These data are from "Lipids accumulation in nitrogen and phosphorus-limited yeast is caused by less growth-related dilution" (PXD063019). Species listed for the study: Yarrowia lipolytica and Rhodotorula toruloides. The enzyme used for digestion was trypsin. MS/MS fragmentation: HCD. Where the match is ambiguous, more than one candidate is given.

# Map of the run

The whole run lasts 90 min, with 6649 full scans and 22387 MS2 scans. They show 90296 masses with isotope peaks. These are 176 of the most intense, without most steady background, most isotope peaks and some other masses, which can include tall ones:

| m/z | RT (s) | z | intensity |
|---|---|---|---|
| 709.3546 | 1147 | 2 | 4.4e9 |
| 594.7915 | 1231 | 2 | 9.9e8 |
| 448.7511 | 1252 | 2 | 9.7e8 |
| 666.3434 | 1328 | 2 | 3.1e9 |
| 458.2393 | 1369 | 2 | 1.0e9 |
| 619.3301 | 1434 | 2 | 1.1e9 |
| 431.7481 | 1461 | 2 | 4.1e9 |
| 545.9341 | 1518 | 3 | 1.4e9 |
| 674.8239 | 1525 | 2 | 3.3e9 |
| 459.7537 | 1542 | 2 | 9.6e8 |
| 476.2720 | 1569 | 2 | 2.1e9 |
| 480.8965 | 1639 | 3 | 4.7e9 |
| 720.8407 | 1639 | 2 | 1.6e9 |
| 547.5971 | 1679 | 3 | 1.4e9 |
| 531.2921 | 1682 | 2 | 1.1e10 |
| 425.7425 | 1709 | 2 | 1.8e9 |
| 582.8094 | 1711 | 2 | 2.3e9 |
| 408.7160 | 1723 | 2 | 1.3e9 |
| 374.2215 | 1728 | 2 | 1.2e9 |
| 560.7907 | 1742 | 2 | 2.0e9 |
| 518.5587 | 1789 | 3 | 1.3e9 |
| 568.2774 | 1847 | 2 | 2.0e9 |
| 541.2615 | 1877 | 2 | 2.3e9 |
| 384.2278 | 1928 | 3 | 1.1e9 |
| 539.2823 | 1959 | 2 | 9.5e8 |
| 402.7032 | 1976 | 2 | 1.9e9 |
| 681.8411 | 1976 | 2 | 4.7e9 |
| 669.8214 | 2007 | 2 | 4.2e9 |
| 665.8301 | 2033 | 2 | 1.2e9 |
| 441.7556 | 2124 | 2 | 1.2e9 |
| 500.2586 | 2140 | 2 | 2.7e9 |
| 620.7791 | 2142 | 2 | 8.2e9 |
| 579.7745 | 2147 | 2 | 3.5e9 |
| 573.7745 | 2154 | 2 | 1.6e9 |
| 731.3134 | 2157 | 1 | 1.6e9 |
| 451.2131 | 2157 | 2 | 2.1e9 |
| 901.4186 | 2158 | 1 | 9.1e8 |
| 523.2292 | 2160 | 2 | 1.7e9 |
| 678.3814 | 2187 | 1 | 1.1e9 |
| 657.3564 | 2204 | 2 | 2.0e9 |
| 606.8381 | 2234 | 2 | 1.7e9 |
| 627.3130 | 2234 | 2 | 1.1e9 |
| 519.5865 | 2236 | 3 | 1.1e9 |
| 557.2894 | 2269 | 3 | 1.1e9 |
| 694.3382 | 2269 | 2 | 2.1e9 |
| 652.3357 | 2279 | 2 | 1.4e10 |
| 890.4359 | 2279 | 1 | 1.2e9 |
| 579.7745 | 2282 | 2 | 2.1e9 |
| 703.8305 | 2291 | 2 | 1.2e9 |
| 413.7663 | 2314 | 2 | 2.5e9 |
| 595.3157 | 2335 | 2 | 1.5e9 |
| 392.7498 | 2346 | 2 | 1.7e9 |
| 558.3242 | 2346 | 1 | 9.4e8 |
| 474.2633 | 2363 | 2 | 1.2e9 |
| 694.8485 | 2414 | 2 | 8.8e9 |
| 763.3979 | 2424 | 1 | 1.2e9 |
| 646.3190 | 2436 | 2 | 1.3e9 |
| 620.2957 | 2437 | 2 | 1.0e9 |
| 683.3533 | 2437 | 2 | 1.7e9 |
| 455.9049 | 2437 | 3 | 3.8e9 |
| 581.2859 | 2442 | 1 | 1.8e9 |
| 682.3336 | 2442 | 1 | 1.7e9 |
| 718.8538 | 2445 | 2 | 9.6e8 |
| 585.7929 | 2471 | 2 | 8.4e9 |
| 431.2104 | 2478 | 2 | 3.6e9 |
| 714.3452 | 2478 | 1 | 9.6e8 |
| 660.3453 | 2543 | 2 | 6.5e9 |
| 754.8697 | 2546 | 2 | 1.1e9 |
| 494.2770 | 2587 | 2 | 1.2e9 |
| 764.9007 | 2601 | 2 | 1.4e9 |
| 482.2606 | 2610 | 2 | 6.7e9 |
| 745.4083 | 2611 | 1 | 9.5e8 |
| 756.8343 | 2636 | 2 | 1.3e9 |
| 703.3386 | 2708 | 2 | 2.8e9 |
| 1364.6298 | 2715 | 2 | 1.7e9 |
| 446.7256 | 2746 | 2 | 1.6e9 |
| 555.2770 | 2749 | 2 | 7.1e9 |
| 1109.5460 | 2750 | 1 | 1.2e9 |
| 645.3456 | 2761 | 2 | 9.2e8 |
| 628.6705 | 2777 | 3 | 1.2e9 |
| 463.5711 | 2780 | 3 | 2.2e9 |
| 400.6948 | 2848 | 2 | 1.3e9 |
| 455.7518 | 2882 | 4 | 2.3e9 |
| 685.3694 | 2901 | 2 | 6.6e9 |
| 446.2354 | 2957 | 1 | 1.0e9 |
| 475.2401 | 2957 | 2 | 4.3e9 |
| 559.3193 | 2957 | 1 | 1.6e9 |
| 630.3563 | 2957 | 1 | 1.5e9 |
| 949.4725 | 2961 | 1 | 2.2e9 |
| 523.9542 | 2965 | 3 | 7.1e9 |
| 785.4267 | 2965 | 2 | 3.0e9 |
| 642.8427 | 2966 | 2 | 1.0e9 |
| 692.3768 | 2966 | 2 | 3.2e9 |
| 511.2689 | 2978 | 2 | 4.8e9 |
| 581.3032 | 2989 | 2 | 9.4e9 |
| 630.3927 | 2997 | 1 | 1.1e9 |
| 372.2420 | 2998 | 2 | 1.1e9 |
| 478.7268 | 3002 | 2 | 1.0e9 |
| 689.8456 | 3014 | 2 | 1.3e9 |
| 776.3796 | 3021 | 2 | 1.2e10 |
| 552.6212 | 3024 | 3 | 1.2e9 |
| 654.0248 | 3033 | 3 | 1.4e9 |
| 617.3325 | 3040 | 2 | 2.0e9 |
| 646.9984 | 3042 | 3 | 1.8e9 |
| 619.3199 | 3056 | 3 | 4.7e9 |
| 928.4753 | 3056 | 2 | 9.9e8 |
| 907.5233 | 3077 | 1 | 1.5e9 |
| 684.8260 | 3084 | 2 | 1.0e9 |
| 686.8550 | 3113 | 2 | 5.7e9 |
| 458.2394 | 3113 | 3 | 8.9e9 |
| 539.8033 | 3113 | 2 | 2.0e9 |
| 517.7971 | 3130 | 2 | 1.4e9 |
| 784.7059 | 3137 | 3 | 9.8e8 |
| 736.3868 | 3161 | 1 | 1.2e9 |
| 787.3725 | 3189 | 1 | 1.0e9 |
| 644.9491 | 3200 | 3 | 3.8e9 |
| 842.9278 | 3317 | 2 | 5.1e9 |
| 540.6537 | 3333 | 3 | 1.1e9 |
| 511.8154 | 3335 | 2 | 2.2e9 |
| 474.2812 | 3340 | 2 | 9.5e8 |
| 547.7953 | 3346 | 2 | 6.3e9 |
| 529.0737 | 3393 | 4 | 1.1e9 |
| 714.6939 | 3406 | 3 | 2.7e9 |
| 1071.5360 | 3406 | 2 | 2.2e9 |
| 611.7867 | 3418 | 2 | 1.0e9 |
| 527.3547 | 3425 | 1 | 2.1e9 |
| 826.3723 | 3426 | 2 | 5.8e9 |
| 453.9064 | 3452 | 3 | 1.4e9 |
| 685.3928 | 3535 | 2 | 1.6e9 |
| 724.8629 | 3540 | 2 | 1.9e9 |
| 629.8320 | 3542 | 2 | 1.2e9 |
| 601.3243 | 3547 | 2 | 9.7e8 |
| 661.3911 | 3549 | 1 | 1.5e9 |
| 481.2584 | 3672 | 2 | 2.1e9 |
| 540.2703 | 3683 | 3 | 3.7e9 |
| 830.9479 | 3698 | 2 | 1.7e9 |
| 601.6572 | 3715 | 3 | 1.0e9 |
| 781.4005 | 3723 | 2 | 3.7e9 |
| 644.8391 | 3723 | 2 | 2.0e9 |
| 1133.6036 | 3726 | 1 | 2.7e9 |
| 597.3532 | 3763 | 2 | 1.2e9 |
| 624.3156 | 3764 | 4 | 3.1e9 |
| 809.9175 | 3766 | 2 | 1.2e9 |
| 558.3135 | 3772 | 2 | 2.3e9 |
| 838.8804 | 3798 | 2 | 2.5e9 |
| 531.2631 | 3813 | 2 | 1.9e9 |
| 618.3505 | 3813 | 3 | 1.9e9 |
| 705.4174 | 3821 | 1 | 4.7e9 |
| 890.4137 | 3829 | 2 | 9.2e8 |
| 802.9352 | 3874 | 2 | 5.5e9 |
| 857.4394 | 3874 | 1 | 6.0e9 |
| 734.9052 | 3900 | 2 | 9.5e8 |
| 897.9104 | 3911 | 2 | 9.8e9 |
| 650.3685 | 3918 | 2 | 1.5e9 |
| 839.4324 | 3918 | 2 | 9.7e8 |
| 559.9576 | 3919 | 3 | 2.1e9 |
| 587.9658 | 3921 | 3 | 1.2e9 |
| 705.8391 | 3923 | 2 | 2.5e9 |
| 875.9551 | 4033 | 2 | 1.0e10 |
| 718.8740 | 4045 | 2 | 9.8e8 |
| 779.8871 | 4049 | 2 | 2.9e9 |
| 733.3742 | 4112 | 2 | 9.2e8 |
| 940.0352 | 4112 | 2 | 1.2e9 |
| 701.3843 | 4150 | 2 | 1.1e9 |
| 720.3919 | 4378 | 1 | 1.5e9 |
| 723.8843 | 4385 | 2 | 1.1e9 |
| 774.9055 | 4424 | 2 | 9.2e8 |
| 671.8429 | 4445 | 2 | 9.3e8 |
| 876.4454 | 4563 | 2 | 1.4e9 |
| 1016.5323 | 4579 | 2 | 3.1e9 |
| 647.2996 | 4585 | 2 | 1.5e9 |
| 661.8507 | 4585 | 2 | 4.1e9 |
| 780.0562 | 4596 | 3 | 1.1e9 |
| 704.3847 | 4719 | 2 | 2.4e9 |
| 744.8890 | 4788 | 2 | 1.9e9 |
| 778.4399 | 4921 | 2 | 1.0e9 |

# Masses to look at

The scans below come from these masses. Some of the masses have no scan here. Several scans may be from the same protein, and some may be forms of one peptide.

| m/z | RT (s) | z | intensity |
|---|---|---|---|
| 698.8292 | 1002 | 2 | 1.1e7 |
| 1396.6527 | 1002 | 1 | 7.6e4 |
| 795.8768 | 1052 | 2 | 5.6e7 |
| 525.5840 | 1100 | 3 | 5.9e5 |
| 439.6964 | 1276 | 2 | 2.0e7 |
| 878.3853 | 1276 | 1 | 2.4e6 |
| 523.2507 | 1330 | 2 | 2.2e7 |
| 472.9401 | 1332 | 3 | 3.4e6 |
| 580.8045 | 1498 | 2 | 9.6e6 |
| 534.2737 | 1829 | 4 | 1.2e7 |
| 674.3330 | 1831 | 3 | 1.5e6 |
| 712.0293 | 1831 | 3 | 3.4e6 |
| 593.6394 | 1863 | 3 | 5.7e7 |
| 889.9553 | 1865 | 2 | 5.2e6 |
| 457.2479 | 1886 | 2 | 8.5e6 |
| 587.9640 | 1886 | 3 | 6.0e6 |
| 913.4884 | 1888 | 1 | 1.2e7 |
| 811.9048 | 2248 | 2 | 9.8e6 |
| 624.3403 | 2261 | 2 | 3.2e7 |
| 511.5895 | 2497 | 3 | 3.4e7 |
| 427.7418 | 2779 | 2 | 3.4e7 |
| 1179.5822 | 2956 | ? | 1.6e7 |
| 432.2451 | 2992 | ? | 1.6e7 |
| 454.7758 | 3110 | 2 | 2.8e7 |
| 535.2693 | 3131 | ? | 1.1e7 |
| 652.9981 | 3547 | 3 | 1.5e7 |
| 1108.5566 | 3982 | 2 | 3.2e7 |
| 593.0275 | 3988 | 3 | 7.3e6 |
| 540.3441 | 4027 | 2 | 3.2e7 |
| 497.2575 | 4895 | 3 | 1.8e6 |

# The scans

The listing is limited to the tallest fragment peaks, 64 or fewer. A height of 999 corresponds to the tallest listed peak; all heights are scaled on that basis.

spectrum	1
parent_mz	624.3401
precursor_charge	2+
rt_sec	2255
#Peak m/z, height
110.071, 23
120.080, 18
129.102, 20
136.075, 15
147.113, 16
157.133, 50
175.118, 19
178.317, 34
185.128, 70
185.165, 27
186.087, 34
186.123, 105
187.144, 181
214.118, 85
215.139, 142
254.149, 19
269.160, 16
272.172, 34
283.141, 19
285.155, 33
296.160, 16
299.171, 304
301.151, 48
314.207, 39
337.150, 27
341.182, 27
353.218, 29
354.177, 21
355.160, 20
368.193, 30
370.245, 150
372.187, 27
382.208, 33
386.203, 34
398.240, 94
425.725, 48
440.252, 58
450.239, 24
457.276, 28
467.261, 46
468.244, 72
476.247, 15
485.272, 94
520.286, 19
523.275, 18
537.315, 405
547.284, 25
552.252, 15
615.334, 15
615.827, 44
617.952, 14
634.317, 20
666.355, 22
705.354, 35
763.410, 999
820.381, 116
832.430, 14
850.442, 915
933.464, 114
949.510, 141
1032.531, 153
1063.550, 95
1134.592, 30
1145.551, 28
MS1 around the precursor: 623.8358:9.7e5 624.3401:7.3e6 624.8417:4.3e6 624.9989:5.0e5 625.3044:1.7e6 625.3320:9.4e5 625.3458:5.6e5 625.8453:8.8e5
Possible peptides:
#1 LANVSPEPPAPR (confident, 99%)
Protein: P-loop containing nucleoside triphosphate hydrolase protein (AAT19DRAFT_11721, A0A2S9ZWE1)
Labelled peaks:
ion	m/z
a2	157.13
y1	175.12
b2	185.13
AN internal	186.09
NV-28 internal	186.12
NV internal	214.12
y2	272.17
NVS-18 internal	283.14
ANV internal	285.16
b3	299.17
NVS internal	301.15
a4	370.25
ANVS internal	372.19
y7^2	382.21
b4	398.24
y8^2	425.73
a5	457.28
b5-18	467.26
b5-17	468.24
b5	485.27
y5-17	520.29
y10-18^2	523.28
y5	537.32
precursor-18^2	615.33
precursor-17^2	615.83
y6	666.36
y7	763.41
y8-18	832.43
y8	850.44
y9	949.51
y10	1063.55
y11	1134.59
Likely interfering peptide: TIVIDASAGSGQK/2 at m/z 623.84, with y1 147.11, b2 215.14, b3 314.21, y5 476.25, y6 547.28, y7 634.32, y8 705.35, y9 820.38, y10 933.46, y11 1032.53

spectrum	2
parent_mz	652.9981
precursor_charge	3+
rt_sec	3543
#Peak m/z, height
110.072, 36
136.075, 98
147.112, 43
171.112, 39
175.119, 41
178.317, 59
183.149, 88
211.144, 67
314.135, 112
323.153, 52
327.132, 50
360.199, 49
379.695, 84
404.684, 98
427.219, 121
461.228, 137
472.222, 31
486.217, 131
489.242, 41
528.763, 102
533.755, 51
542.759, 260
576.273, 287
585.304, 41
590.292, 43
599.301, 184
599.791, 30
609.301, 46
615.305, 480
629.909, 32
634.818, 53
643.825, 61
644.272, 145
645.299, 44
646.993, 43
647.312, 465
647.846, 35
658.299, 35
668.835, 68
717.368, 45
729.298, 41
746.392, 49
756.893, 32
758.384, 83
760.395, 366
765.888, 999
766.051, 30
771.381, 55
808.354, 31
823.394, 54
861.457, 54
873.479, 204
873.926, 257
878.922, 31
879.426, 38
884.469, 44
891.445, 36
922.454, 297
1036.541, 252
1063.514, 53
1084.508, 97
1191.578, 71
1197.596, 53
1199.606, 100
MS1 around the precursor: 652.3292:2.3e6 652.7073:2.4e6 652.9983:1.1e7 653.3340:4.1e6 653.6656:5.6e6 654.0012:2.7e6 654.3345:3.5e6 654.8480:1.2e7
Possible peptides:
#1 LPTDPPHYYLLASENAR (confident, 99%)
Protein: Dimethylaniline monooxygenase (Rt10032_c08g3579, A0A511KGT4)
Labelled peaks:
ion	m/z
immonium H	110.07
immonium Y	136.08
y1	175.12
a2	183.15
b2	211.14
PTD internal	314.14
YY internal	327.13
y3	360.20
b7^2	379.70
b4	427.22
b8^2	461.23
y4	489.24
b9-18^2	533.76
b9^2	542.76
y5	576.27
b10-18^2	590.29
b10^2	599.30
y16^3	615.31
PTDPPH internal	645.30
precursor-18^3	646.99
y6	647.31
PPHYY internal	658.30
y11^2	668.84
y12^2	717.37
b7	758.38
y7	760.40
y13^2	765.89
PPHYYL internal	771.38
y8	873.48
y15^2	873.93
y16^2	922.45
y9	1036.54
b9	1084.51
b10	1197.60
y10	1199.61

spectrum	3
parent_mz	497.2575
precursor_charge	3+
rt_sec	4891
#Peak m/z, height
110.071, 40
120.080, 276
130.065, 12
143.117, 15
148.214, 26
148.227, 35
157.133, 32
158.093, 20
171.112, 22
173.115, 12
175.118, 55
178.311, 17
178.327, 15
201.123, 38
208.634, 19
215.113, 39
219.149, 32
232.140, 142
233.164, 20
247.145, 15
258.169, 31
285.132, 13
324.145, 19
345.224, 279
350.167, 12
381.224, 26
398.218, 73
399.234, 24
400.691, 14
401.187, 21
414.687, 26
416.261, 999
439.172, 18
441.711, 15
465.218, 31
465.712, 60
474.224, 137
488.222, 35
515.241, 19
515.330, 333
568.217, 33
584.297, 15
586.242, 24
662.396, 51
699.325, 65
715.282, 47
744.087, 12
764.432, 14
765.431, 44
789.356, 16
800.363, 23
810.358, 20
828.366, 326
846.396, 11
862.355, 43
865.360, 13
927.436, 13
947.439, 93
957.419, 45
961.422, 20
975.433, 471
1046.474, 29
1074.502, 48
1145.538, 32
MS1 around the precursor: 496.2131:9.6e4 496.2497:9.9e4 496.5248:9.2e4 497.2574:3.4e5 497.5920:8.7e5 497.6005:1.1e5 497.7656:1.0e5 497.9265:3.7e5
Possible peptides:
#1 LFHWDEFVALGR (confident, 99%)
Protein: BY PROTMAP: gi|472581860|gb|EMS19575.1| long-chain acyl-CoA synthetase [Rhodosporidium toruloides NP11] gi|647402599|emb|CDR48832.1| RHTO0S20e02344g1_1 [Rhodosporidium toruloides] (FGENESH: predicted gene_15.100, A0A0K3CPQ0)
Labelled peaks:
ion	m/z
immonium H	110.07
immonium F	120.08
VA-28 internal	143.12
y1-17	158.09
VA internal	171.11
y3^2	173.12
y1	175.12
y4^2	208.63
y2-17	215.11
FV-28 internal	219.15
y2	232.14
a2	233.16
FV internal	247.15
y5^2	258.17
FH internal	285.13
HW internal	324.15
y3	345.22
b5^2	350.17
b3	398.22
y4-17	399.23
b6^2	414.69
y4	416.26
HWD internal	439.17
b7^2	488.22
y5	515.33
HWDE internal	568.22
b4	584.30
FHWD internal	586.24
y6	662.40
b5	699.33
b6-18	810.36
b6	828.37
a7	947.44
b7-18	957.42
b7	975.43
b8	1074.50
b9	1145.54

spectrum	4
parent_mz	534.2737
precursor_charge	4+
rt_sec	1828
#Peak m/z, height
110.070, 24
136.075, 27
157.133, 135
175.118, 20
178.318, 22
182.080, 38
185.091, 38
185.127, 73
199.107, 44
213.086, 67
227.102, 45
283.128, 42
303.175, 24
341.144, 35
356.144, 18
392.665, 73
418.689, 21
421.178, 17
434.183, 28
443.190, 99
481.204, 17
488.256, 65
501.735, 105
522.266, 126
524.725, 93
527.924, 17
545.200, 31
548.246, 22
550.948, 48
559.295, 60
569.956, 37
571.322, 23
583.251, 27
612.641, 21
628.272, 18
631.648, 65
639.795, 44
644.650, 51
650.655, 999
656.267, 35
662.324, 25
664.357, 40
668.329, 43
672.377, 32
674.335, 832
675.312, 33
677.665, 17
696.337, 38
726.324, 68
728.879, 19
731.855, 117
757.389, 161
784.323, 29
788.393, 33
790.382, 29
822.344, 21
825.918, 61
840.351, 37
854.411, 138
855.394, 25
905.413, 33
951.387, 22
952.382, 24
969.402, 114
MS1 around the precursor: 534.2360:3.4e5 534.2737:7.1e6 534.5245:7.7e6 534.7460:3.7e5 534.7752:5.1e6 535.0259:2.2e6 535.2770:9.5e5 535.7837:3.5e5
Possible peptides:
#1 LAGGQGHGEGEREALLAGQAGR (confident, 99%)
Protein: 1-acyl-sn-glycerol-3-phosphate acyltransferase (FGENESH: predicted gene_12.322, A0A0K3CSZ1)
Labelled peaks:
ion	m/z
immonium H	110.07
a2	157.13
y1	175.12
b2	185.13
y3	303.18
y5	488.26
y16^3	550.95
y6	559.30
y17^3	569.96
y11^2	571.32
y18^3	612.64
y19^3	631.65
b13^2	639.80
y20^3	650.66
y13^2	664.36
y7	672.38
y21^3	674.34
b14^2	675.31
y14^2	728.88
b15^2	731.86
y15^2	757.39
b16^2	788.39
y16^2	825.92

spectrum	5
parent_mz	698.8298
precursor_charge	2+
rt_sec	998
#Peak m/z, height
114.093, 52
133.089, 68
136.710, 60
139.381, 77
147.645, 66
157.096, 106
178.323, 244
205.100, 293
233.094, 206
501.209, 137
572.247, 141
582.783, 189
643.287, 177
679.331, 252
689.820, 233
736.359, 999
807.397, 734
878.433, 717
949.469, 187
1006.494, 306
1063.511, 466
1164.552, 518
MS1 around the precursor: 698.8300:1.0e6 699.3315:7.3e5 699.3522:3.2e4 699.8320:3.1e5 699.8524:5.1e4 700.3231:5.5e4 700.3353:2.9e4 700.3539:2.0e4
Possible peptides:
#1 TMTGGAAAGGSSTATR (confident, 99%)
Protein: Derlin (AAT19DRAFT_15083, A0A2T0A9M9)
Labelled peaks:
ion	m/z
a2	205.10
b2	233.09
b6-18	501.21
b7-18	572.25
y14^2	582.78
b8-18	643.29
y7	679.33
precursor-18^2	689.82
y8	736.36
y9	807.40
y10	878.43
y11	949.47
y12	1006.49
y13	1063.51
y14	1164.55

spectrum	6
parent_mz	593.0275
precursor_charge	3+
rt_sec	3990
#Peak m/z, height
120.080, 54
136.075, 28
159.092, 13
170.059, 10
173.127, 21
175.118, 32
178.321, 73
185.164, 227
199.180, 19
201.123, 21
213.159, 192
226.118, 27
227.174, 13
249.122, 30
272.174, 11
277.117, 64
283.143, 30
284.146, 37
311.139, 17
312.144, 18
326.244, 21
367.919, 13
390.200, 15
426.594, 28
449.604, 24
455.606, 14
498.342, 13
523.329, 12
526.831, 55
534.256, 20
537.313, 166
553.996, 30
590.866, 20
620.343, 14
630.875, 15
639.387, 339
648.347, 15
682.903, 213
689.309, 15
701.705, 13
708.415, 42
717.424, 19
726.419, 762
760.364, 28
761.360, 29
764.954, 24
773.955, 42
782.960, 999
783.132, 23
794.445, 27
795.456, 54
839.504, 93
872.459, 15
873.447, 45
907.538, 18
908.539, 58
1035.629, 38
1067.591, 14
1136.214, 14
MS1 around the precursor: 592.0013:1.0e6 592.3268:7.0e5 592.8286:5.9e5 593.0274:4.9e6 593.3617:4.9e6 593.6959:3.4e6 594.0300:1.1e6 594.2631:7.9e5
Possible peptides:
#1 VLLSSPQPTSLRPLLR (confident, 99%)
Protein: Trafficking protein particle complex subunit (FGENESH: predicted gene_3.400, A0A0K3CB19)
Labelled peaks:
ion	m/z
LS-28 internal	173.13
y1	175.12
a2	185.16
LL-28 internal	199.18
LS internal	201.12
b2	213.16
PQ internal	226.12
LL internal	227.17
b3	326.24
y4	498.34
y9^2	526.83
y10^2	590.87
y11-17^2	630.88
y11^2	639.39
y12^2	682.90
y13^2	726.42
y14-18^2	773.96
y14^2	782.96
y15^2	839.50
y9-17	1035.63

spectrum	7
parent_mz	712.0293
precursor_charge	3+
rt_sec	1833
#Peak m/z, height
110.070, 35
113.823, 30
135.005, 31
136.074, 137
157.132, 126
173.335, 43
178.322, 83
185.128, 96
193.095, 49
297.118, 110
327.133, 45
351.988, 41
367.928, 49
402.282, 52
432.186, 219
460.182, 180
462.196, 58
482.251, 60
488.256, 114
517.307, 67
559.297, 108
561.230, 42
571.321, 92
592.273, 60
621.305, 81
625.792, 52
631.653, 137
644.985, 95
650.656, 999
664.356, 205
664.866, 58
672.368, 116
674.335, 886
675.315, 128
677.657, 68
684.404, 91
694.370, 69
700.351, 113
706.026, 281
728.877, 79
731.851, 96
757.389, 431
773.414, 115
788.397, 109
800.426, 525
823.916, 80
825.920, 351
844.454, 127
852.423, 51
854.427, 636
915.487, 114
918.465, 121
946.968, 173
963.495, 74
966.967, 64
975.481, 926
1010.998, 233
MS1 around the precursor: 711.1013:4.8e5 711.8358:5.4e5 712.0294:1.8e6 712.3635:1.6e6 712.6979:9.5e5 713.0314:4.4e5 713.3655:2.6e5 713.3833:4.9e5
Same neutral mass as scan 4, in a different charge state and at about the same time. The peaks in common include scan 4's y11^2, y13^2, y14^2, y15^2, y16^2, y19^3, y20^3 and y21^3.
Possible peptides:
#1 LAGGQGHGEGEREALLAGQAGR (confident, 99%)
Protein: 1-acyl-sn-glycerol-3-phosphate acyltransferase (FGENESH: predicted gene_12.322, A0A0K3CSZ1)
Labelled peaks:
ion	m/z
immonium H	110.07
a2	157.13
b2	185.13
y5	488.26
y6	559.30
y11^2	571.32
b7	621.31
y19^3	631.65
y20^3	650.66
y13^2	664.36
y21^3	674.34
b14^2	675.32
precursor-18^3	706.03
y14^2	728.88
b15^2	731.85
y15^2	757.39
b16^2	788.40
b17^2	823.92
y16^2	825.92
b18^2	852.42
y17^2	854.43
y18^2	918.47
y19^2	946.97
y20-17^2	966.97
y20^2	975.48
y21^2	1011.00

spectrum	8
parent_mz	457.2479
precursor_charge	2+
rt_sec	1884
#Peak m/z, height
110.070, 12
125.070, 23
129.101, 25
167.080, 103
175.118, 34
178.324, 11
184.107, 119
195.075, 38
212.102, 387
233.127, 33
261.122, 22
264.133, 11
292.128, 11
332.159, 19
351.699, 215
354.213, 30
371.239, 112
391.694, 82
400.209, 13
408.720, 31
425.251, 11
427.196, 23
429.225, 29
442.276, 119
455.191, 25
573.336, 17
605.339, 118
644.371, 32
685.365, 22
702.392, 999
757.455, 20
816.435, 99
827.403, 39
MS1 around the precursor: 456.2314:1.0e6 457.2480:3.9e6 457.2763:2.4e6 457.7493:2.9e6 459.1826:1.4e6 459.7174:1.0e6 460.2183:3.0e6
Possible peptides:
#1 PNPYAPVR (confident, 99%)
Protein: Translation initiation factor IF-2 (AAT19DRAFT_9024, A0A2T0AIY5)
Labelled peaks:
ion	m/z
y1	175.12
a2	184.11
b2-17	195.08
b2	212.10
PY-28 internal	233.13
PY internal	261.12
b3-17	292.13
PYA internal	332.16
y6^2	351.70
y3-17	354.21
y3	371.24
y7-17^2	400.21
y7^2	408.72
y4-17	425.25
y4	442.28
b4-17	455.19
y5	605.34
y6-17	685.37
y6	702.39
y7	816.44

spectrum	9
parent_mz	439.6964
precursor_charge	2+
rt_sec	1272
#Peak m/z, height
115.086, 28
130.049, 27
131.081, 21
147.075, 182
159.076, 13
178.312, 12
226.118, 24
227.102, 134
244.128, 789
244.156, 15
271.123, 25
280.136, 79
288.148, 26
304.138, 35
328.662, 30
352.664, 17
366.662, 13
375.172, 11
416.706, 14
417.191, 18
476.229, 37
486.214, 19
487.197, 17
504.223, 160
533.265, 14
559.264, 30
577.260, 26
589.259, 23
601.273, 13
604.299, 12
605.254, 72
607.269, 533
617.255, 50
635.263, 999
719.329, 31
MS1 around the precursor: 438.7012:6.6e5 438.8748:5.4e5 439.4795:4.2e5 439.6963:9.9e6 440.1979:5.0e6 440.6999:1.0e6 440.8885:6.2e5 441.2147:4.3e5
Possible peptides:
#1 MRESMPQ (confident, 99%)
Protein: Translation initiation factor IF-2 (AAT19DRAFT_9024, A0A2T0AIY5)
Labelled peaks:
ion	m/z
y1-17	130.05
y1	147.08
y2-18	226.12
y2-17	227.10
y2	244.13
b2-17	271.12
b2	288.15
b6^2	366.66
y3	375.17
b3	417.19
a4	476.23
b4-18	486.21
b4-17	487.20
b4	504.22
a5	607.27
b5-18	617.26
b5	635.26

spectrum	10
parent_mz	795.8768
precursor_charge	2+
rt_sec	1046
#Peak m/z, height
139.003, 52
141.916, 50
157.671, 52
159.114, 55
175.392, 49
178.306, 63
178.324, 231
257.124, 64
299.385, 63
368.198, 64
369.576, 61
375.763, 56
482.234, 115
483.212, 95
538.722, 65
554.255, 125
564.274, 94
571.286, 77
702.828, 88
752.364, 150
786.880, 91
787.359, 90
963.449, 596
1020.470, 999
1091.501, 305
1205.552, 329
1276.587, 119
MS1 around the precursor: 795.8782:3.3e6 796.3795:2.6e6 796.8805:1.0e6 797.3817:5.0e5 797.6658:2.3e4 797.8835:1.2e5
Possible peptides:
#1 SVGAANAGPGGSTSASSGR (fairly confident, 90%)
Protein: Transcription initiation factor IIF subunit beta (FGENESH: predicted gene_10.180, A0A0K3CLB1)
Labelled peaks:
ion	m/z
a2	159.11
AAN internal	257.12
b5-18	368.20
y11^2	482.23
b7-17	554.26
y6	564.27
b7	571.29
y17^2	702.83
precursor-18^2	786.88
precursor-17^2	787.36
y11	963.45
y12	1020.47
y13	1091.50
y14	1205.55
y15	1276.59

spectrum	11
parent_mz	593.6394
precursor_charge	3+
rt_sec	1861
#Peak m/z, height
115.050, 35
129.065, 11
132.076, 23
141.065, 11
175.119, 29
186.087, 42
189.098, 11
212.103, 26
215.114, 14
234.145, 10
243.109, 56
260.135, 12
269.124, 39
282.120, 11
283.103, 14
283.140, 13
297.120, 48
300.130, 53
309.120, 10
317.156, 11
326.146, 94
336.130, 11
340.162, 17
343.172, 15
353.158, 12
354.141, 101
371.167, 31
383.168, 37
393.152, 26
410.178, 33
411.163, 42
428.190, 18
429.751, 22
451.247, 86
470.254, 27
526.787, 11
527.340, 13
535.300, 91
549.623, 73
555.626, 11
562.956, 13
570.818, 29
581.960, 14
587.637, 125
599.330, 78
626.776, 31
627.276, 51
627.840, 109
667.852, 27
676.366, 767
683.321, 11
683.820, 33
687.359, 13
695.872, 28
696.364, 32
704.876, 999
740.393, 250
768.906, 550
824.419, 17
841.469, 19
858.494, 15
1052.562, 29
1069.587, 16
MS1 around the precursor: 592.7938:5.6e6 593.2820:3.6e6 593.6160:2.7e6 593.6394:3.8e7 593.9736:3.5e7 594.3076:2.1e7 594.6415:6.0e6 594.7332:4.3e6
Possible peptides:
#1 GGQGAGPGGAPNPYAPVRR (confident, 99%)
Protein: Translation initiation factor IF-2 (AAT19DRAFT_9024, A0A2T0AIY5)
Labelled peaks:
ion	m/z
b2	115.05
GA internal	129.07
y1	175.12
GQ internal	186.09
PN internal	212.10
a3	215.11
b3	243.11
GPGG internal	269.12
b4-18	282.12
b4-17	283.10
APN internal	283.14
b4	300.13
GAPN internal	340.16
a5	343.17
b5-18	353.16
b5-17	354.14
b5	371.17
b6-18	410.18
b6-17	411.16
b6	428.19
y7^2	429.75
y9-17^2	526.79
y4	527.34
y9^2	535.30
y17^3	555.63
y10^2	570.82
precursor-18^3	587.64
y11^2	599.33
y12^2	627.84
y13-17^2	667.85
y13^2	676.37
y14-17^2	696.36
y14^2	704.88
y15^2	740.39
y16^2	768.91
y17-17^2	824.42
y7-17	841.47
y7	858.49
y9-17	1052.56
y9	1069.59

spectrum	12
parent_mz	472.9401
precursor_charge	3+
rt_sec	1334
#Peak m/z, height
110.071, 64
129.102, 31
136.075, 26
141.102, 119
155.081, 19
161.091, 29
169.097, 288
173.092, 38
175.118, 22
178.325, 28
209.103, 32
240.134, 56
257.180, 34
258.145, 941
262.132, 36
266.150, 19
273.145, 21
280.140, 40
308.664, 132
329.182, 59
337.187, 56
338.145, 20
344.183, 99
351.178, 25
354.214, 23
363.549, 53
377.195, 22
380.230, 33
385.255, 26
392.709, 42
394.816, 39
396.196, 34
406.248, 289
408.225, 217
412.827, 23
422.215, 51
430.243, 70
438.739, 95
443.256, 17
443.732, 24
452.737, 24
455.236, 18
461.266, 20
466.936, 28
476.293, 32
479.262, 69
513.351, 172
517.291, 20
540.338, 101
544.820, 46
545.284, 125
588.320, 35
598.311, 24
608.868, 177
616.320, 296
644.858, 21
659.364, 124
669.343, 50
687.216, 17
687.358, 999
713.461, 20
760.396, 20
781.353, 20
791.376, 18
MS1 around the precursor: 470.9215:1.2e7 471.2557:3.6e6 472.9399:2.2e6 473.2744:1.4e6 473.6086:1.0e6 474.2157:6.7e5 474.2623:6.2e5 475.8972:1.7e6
Possible peptides: no reliable match

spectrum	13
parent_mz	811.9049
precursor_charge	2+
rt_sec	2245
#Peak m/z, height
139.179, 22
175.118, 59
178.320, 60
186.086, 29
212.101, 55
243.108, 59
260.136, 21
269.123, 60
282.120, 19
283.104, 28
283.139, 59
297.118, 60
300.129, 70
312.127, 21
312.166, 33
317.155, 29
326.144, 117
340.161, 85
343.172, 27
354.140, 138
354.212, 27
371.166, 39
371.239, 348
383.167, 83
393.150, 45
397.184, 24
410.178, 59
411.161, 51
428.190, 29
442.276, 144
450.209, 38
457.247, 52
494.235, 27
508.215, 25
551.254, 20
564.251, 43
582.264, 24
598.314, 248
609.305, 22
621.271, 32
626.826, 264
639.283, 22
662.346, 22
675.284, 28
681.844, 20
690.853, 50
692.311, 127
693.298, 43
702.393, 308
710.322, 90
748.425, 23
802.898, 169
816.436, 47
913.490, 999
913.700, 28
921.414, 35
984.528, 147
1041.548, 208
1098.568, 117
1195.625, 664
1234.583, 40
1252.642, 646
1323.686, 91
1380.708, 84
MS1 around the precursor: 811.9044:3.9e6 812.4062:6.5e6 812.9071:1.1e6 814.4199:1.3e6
Relative to scan 11, the neutral mass is about 156.10 Da lighter. The peaks in common include scan 11's b3, b4, b5, b6 and y1. Moved by the same mass, divided by the ion's charge: that scan's y4 to 371.24 (y3 here), y7 to 702.39 (y6 here), y9 to 913.49 (y8 here), y13^2 to 598.31 (y12^2 here), y14^2 to 626.83 (y13^2 here).
Possible peptides:
#1 GGQGAGPGGAPNPYAPVR (confident, 99%)
Protein: Translation initiation factor IF-2 (AAT19DRAFT_9024, A0A2T0AIY5)
Labelled peaks:
ion	m/z
y1	175.12
GQ internal	186.09
PN internal	212.10
b3	243.11
GPGG internal	269.12
b4-18	282.12
b4-17	283.10
APN internal	283.14
b4	300.13
GAPN internal	340.16
a5	343.17
b5-17	354.14
y3-17	354.21
b5	371.17
y3	371.24
b6-18	410.18
b6-17	411.16
b6	428.19
y4	442.28
PGGAPN internal	494.24
b7-17	508.22
b8-18	564.25
b8	582.26
y12^2	598.31
b9-18	621.27
y13^2	626.83
b9	639.28
y14^2	662.35
y15^2	690.85
b10-18	692.31
b10-17	693.30
y6	702.39
b10	710.32
precursor-18^2	802.90
y7	816.44
y8	913.49
b12	921.41
y9	984.53
y10	1041.55
y11	1098.57
y12	1195.63
y13	1252.64
y14	1323.69
y15	1380.71

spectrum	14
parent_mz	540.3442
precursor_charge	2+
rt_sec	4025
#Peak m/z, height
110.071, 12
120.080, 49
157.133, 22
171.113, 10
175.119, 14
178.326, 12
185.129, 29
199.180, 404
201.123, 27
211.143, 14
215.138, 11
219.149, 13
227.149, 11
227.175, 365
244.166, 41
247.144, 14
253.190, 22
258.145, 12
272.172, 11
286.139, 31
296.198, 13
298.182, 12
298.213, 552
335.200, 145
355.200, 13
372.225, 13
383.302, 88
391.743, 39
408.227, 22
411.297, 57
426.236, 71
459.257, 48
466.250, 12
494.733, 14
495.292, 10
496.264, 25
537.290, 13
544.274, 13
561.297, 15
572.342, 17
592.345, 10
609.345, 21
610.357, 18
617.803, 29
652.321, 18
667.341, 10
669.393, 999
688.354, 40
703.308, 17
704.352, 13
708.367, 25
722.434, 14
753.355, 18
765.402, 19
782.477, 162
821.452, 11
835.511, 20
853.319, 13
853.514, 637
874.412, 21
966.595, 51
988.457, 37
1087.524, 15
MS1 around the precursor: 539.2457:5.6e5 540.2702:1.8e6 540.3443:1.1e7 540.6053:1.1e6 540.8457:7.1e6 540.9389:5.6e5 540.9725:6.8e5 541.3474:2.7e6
Possible peptides:
#1 LLALPLSQPK (confident, 99%)
Protein: Mitochondrial K+-H+ exchange-related-domain containing protein (FGENESH: predicted gene_15.108, A0A0K3CUL2)
Labelled peaks:
ion	m/z
LA-28 internal	157.13
LA internal	185.13
a2	199.18
LS internal	201.12
LP internal	211.14
b2	227.18
y2	244.17
b3	298.21
y6^2	335.20
y3-17	355.20
y3	372.23
a4	383.30
y7^2	391.74
b4	411.30
PLSQ internal	426.24
y4	459.26
y5	572.34
y6	669.39
y7	782.48
y8-18	835.51
y8	853.51
y9	966.60
Likely interfering peptide: LGDVFVNDAFGTAHR/3 at m/z 540.27, with b2 171.11, y1 175.12, b3 286.14, y6 688.35, y8 874.41, y9 988.46, y10 1087.52

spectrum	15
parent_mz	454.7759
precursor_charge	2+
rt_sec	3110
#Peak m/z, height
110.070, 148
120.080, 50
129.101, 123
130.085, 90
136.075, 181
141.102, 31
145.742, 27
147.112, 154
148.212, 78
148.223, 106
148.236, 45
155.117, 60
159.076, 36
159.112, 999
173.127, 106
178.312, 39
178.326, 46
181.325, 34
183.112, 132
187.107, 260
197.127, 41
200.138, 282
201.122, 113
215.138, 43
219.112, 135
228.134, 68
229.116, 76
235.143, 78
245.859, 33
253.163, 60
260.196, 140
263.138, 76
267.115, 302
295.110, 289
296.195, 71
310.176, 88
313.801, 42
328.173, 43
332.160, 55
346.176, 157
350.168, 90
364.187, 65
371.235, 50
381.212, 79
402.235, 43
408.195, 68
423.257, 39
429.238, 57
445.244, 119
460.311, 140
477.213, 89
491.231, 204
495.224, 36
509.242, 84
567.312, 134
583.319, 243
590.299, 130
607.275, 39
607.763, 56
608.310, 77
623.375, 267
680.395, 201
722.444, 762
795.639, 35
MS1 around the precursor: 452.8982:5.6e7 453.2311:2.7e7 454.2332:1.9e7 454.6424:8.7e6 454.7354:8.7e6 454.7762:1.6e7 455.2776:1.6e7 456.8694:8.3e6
Possible peptides:
#1 SVVYSIIK (confident, 98%)
Protein: mRNA guanylyltransferase (AAT19DRAFT_9049, A0A2T0AIY6)
Labelled peaks:
ion	m/z
y1-18	129.10
y1-17	130.09
immonium Y	136.08
y1	147.11
a2	159.11
b2	187.11
y2	260.20
VYS-18 internal	332.16
YSI-18 internal	346.18
VYS internal	350.17
YSI internal	364.19
y4	460.31
y5	623.38
y6	722.44

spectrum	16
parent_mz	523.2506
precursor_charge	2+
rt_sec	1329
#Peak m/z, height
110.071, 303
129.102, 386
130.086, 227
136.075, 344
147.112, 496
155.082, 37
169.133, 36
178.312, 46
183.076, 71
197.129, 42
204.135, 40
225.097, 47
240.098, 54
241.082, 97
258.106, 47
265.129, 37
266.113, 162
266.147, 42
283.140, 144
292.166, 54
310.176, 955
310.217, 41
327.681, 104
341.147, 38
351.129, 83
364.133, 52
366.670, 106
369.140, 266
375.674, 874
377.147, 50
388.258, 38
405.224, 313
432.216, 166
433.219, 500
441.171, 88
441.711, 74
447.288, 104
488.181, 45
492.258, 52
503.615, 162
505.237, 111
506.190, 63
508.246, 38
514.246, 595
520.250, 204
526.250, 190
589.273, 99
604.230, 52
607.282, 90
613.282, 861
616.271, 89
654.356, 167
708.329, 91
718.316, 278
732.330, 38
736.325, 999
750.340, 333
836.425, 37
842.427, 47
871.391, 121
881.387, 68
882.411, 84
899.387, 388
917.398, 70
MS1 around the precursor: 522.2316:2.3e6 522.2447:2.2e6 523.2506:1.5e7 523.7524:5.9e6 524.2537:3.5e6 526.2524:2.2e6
Possible peptides:
#1 [-17.0265]-QAIHSSEYK (confident, 99%)
Protein: Dimethylaniline monooxygenase (Rt10032_c08g3579, A0A511KGT4)
Labelled peaks:
ion	m/z
immonium H	110.07
y1-18	129.10
y1-17	130.09
immonium Y	136.08
y1	147.11
a2	155.08
b2	183.08
HS internal	225.10
y2-18	292.17
y2	310.18
y6-18^2	366.67
y6^2	375.67
a4	405.22
y7^2	432.22
b4	433.22
HSSE internal	441.17
a5	492.26
precursor-18^2	514.25
b5	520.25
y4	526.25
b6-18	589.27
b6	607.28
y5	613.28
a7	708.33
b7-18	718.32
y6-18	732.33
b7	736.33
y6	750.34
a8	871.39
b8	899.39

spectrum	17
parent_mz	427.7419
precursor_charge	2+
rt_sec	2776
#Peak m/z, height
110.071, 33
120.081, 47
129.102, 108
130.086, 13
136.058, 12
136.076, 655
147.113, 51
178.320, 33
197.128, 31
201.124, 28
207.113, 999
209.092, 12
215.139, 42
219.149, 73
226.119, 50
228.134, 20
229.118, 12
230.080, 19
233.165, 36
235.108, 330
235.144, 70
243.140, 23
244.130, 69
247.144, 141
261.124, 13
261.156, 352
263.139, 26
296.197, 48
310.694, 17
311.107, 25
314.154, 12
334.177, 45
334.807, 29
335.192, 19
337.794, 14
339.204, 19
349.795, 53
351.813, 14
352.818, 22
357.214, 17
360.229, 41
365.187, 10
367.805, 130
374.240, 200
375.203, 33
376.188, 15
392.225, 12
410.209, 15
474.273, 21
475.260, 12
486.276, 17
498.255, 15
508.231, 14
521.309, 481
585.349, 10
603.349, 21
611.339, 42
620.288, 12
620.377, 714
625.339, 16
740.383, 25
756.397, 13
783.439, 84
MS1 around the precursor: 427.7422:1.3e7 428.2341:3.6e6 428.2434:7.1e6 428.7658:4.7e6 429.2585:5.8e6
Possible peptides:
#1 AYVFLNK (confident, 99%)
Protein: Dimethylaniline monooxygenase (Rt10032_c08g3579, A0A511KGT4)
Labelled peaks:
ion	m/z
immonium F	120.08
y1-18	129.10
y1-17	130.09
immonium Y	136.08
y1	147.11
a2	207.11
VF-28 internal	219.15
LN internal	228.13
b2	235.11
YV-28 internal	235.14
y2-17	244.13
VF internal	247.14
y2	261.16
YV internal	263.14
y5^2	310.69
b3	334.18
y3-17	357.21
VFL internal	360.23
y3	374.24
FLN internal	375.20
y6^2	392.23
YVF internal	410.21
VFLN internal	474.27
y4	521.31
y5-17	603.35
y5	620.38
y6	783.44

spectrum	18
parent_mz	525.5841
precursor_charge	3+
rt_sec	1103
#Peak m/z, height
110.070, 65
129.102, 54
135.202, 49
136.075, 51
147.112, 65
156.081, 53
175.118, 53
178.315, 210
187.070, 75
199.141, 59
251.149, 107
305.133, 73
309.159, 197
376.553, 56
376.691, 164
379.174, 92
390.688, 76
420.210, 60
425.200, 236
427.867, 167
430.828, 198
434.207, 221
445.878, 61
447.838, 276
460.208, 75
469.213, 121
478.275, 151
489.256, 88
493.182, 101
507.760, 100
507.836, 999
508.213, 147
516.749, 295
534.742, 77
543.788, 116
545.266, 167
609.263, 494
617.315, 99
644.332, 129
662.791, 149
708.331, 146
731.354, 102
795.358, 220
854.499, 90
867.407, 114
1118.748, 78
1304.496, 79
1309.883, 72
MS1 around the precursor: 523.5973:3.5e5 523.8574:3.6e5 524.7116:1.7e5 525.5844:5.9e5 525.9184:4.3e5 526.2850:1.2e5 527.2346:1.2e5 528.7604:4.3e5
Possible peptides:
#1 LHTHQYSVTEM[+15.9949]GR (confident, 99%)
Protein: Endoplasmic reticulum vesicle transporter-domain containing protein (AAT19DRAFT_11392, A0A2S9ZWM7)
Labelled peaks:
ion	m/z
immonium H	110.07
immonium Y	136.08
y1	175.12
b2	251.15
y5^2	305.13
b5^2	309.16
y3	379.17
b6^2	390.69
b7-18^2	425.20
b7^2	434.21
b4	489.26
y4	508.21
y9-18^2	534.74
y5-64	545.27
y5	609.26
b5	617.32
y6-64	644.33
y11^2	662.79
y6	708.33
y7	795.36
b7	867.41

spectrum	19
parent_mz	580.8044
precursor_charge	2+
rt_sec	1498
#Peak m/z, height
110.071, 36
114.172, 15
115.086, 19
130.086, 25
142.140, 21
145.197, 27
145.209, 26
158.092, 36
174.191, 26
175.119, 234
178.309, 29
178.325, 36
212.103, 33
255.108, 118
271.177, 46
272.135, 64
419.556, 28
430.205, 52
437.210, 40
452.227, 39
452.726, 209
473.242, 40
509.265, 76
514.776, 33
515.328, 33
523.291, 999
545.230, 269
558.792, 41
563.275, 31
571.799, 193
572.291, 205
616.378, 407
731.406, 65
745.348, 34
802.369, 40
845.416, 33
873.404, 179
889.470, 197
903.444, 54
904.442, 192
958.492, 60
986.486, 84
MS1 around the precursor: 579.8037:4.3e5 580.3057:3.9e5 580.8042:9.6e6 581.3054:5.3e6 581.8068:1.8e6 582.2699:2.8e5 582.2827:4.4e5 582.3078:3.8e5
Possible peptides:
#1 DRSADTVGAIR (confident, 99%)
Protein: Translation initiation factor IF-2 (AAT19DRAFT_9024, A0A2T0AIY5)
Labelled peaks:
ion	m/z
y1-17	158.09
y1	175.12
b2-17	255.11
y2-17	271.18
b2	272.14
b4	430.21
b9^2	437.21
y10-17^2	514.78
y5	515.33
y10^2	523.29
b5	545.23
precursor-18^2	571.80
precursor-17^2	572.29
y6	616.38
y7	731.41
b7	745.35
b8	802.37
a9	845.42
b9	873.40
y9	889.47
a10	958.49
b10	986.49

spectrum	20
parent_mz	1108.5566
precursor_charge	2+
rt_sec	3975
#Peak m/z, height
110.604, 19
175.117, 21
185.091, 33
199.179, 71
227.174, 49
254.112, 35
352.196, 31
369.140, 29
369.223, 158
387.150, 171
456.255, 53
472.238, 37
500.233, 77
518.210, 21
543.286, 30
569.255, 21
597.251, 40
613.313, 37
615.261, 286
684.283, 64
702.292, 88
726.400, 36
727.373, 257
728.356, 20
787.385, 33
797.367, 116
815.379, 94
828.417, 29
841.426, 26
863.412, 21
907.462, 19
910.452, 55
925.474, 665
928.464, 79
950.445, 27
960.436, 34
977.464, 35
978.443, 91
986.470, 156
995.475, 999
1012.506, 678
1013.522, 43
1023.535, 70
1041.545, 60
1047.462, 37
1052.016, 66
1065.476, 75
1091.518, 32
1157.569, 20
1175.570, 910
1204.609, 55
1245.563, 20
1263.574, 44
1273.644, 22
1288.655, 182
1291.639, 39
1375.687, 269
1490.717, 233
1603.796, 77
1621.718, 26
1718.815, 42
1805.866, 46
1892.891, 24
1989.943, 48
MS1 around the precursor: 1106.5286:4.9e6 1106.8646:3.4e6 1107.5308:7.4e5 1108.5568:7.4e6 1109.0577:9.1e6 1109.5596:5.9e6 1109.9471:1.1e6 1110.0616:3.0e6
Possible peptides:
#1 LLPSSDLDSIYSPTPSSSPPR (confident, 99%)
Protein: Mitochondrial K+-H+ exchange-related-domain containing protein (FGENESH: predicted gene_15.108, A0A0K3CUL2)
Labelled peaks:
ion	m/z
y1	175.12
PS internal	185.09
a2	199.18
b2	227.17
y3-17	352.20
y3	369.22
PSSD internal	387.15
y4	456.26
PSSDL internal	500.23
y5	543.29
b6	613.31
PSSDLD internal	615.26
b7	726.40
y7	727.37
y8	828.42
b8	841.43
y9-18	907.46
b9-18	910.45
y9	925.47
b9	928.46
y19-18^2	986.47
y19^2	995.48
y10	1012.51
b10-18	1023.54
b10	1041.55
y20^2	1052.02
y11-18	1157.57
y11	1175.57
b11	1204.61
b12-18	1273.64
y12	1288.66
b12	1291.64
y13	1375.69
y14	1490.72
y15	1603.80
y16	1718.82
y17	1805.87
y18	1892.89
y19	1989.94

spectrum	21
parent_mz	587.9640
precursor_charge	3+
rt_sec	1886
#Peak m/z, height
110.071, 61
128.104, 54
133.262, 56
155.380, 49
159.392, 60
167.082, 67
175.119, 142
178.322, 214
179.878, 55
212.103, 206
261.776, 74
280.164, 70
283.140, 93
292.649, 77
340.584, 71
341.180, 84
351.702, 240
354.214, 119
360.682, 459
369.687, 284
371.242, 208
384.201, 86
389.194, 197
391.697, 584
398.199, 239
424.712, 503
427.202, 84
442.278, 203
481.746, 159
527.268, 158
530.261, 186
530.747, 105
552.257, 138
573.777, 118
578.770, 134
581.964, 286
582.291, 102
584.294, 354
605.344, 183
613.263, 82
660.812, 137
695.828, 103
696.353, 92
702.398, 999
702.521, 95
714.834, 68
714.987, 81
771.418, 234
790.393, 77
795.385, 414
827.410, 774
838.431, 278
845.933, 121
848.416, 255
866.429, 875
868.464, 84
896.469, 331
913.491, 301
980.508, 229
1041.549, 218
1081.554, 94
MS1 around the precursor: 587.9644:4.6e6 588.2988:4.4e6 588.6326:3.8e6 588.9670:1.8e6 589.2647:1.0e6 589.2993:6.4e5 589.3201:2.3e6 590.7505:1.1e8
Against scan 13, the neutral mass is about 139.07 Da heavier. Shared peaks include scan 13's y1, y3, y4 and y6.
Possible peptides:
#1 RGGQGAGPGGAPN[-17.0265]PYAPVR (leaning, 75%)
Protein: Translation initiation factor IF-2 (AAT19DRAFT_9024, A0A2T0AIY5), if the peptide is right
Labelled peaks:
ion	m/z
y1	175.12
GPG internal	212.10
GAGP internal	283.14
b7^2	292.65
b8^2	341.18
y6^2	351.70
y3-17	354.21
b9-18^2	360.68
b9^2	369.69
y3	371.24
b10-18^2	389.19
y7-17^2	391.70
b10^2	398.20
b11-18^2	424.71
y4	442.28
b6	527.27
b13^2	530.75
precursor-18^3	581.96
precursor-17^3	582.29
b7	584.29
y5	605.34
b15^2	660.81
y6	702.40
b10	795.39
a11	838.43
b11-18	848.42
b11	866.43
y8	896.47
y11	1081.55

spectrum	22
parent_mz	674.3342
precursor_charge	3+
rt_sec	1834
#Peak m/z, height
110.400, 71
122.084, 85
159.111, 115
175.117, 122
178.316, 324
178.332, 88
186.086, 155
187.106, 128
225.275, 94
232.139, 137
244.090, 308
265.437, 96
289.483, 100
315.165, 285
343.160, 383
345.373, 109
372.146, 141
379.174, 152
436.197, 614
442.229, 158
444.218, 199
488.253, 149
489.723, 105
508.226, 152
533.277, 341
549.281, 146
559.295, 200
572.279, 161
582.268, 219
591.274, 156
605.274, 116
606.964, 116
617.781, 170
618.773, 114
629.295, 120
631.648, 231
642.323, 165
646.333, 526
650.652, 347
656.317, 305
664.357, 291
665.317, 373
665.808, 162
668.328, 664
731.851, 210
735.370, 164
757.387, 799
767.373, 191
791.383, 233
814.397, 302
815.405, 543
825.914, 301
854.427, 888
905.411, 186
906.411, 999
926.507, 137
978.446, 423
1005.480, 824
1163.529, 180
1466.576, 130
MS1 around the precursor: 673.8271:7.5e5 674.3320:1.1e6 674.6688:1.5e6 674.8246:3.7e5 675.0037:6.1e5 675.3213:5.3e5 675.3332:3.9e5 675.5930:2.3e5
Against scan 4, this peptide measures about 113.08 Da lighter. Recurring here: scan 4's y1, y5, y6, y13^2, y15^2, y16^2, y19^3 and y20^3. Shifted by that mass, divided by the ion's charge: that scan's b14^2 to 618.77 (b13^2 here), b16^2 to 731.85 (b15^2 here).
Possible peptides:
#1 AGGQGHGEGEREALLAGQAGR (confident, 99%)
Protein: 1-acyl-sn-glycerol-3-phosphate acyltransferase (FGENESH: predicted gene_12.322, A0A0K3CSZ1)
Labelled peaks:
ion	m/z
y1	175.12
b3	186.09
y2	232.14
GEG internal	244.09
y5	488.25
b6	508.23
y6	559.30
b13^2	618.77
y19^3	631.65
y20^3	650.65
y13^2	664.36
precursor-18^3	668.33
b15^2	731.85
y15^2	757.39
b16^2	767.37
y16^2	825.91
y17^2	854.43

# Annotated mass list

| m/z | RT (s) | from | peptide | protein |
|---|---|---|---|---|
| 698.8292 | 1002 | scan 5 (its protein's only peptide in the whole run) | TMTGGAAAGGSSTATR | Derlin (A0A2T0A9M9) (rests on one peptide) |
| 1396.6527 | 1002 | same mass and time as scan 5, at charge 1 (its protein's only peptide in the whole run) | TMTGGAAAGGSSTATR | Derlin (A0A2T0A9M9) (rests on one peptide) |
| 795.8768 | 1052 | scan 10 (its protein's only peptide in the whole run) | SVGAANAGPGGSTSASSGR | Transcription initiation factor IIF subunit beta (A0A0K3CLB1) (rests on one peptide) |
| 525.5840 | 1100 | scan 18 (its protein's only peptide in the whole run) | LHTHQYSVTEM[+15.9949]GR | Endoplasmic reticulum vesicle transporter-domain containing protein (A0A2S9ZWM7) (rests on one peptide) |
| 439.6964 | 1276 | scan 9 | MRESMPQ | Translation initiation factor IF-2 (A0A2T0AIY5) |
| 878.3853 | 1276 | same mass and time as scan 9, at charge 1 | MRESMPQ | Translation initiation factor IF-2 (A0A2T0AIY5) |
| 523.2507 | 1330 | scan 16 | [-17.0265]-QAIHSSEYK | Dimethylaniline monooxygenase (A0A511KGT4) |
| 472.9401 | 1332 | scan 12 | not assigned | - |
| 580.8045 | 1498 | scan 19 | DRSADTVGAIR | Translation initiation factor IF-2 (A0A2T0AIY5) |
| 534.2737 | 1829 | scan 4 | LAGGQGHGEGEREALLAGQAGR | 1-acyl-sn-glycerol-3-phosphate acyltransferase (A0A0K3CSZ1) |
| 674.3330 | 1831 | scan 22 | AGGQGHGEGEREALLAGQAGR | 1-acyl-sn-glycerol-3-phosphate acyltransferase (A0A0K3CSZ1) |
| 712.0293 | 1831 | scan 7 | LAGGQGHGEGEREALLAGQAGR | 1-acyl-sn-glycerol-3-phosphate acyltransferase (A0A0K3CSZ1) |
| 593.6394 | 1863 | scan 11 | GGQGAGPGGAPNPYAPVRR | Translation initiation factor IF-2 (A0A2T0AIY5) |
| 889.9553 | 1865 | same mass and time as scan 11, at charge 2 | GGQGAGPGGAPNPYAPVRR | Translation initiation factor IF-2 (A0A2T0AIY5) |
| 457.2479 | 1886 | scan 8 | PNPYAPVR | Translation initiation factor IF-2 (A0A2T0AIY5) |
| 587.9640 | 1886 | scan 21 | RGGQGAGPGGAPN[-17.0265]PYAPVR (uncertain) | Translation initiation factor IF-2 (A0A2T0AIY5), if the peptide is right |
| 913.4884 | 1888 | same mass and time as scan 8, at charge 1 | PNPYAPVR | Translation initiation factor IF-2 (A0A2T0AIY5) |
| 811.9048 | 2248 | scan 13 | GGQGAGPGGAPNPYAPVR | Translation initiation factor IF-2 (A0A2T0AIY5) |
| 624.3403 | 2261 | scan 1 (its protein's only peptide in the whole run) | LANVSPEPPAPR | P-loop containing nucleoside triphosphate hydrolase protein (A0A2S9ZWE1) (rests on one peptide) |
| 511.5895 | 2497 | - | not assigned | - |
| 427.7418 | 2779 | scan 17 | AYVFLNK | Dimethylaniline monooxygenase (A0A511KGT4) |
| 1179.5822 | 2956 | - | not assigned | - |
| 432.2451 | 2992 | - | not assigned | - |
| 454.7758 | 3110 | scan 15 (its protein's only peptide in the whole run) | SVVYSIIK | mRNA guanylyltransferase (A0A2T0AIY6) (rests on one peptide) |
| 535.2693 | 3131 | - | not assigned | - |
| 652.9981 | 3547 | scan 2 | LPTDPPHYYLLASENAR | Dimethylaniline monooxygenase (A0A511KGT4) |
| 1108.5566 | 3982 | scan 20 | LLPSSDLDSIYSPTPSSSPPR | Mitochondrial K+-H+ exchange-related-domain containing protein (A0A0K3CUL2) |
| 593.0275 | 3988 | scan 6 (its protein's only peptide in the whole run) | VLLSSPQPTSLRPLLR | Trafficking protein particle complex subunit (A0A0K3CB19) (rests on one peptide) |
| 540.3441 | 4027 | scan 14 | LLALPLSQPK | Mitochondrial K+-H+ exchange-related-domain containing protein (A0A0K3CUL2) |
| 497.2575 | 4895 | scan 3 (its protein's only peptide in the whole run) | LFHWDEFVALGR | BY PROTMAP: gi|472581860|gb|EMS19575.1| long-chain acyl-CoA synthetase [Rhodosporidium toruloides NP11] gi|647402599|emb|CDR48832.1| RHTO0S20e02344g1_1 [Rhodosporidium toruloides] (A0A0K3CPQ0) (rests on one peptide) |

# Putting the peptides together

- Scans 2, 16 and 17: 3 peptides of Dimethylaniline monooxygenase (Rt10032_c08g3579, A0A511KGT4). These scans cover residues 162-170, 295-301 and 456-472 of its 628 residues.
- Scans 4, 7 and 22: 2 peptides of 1-acyl-sn-glycerol-3-phosphate acyltransferase (FGENESH: predicted gene_12.322, A0A0K3CSZ1). These scans cover residues 310-331 of its 348 residues.
- Scans 8, 9, 11, 13 and 19: 5 peptides of Translation initiation factor IF-2 (AAT19DRAFT_9024, A0A2T0AIY5). These scans cover residues 48-58, 172-190 and 321-327 of its 327 residues. Scan 21 may belong here too.
- Scans 14 and 20: 2 peptides of Mitochondrial K+-H+ exchange-related-domain containing protein (FGENESH: predicted gene_15.108, A0A0K3CUL2). These scans cover residues 11-20 and 212-232 of its 290 residues.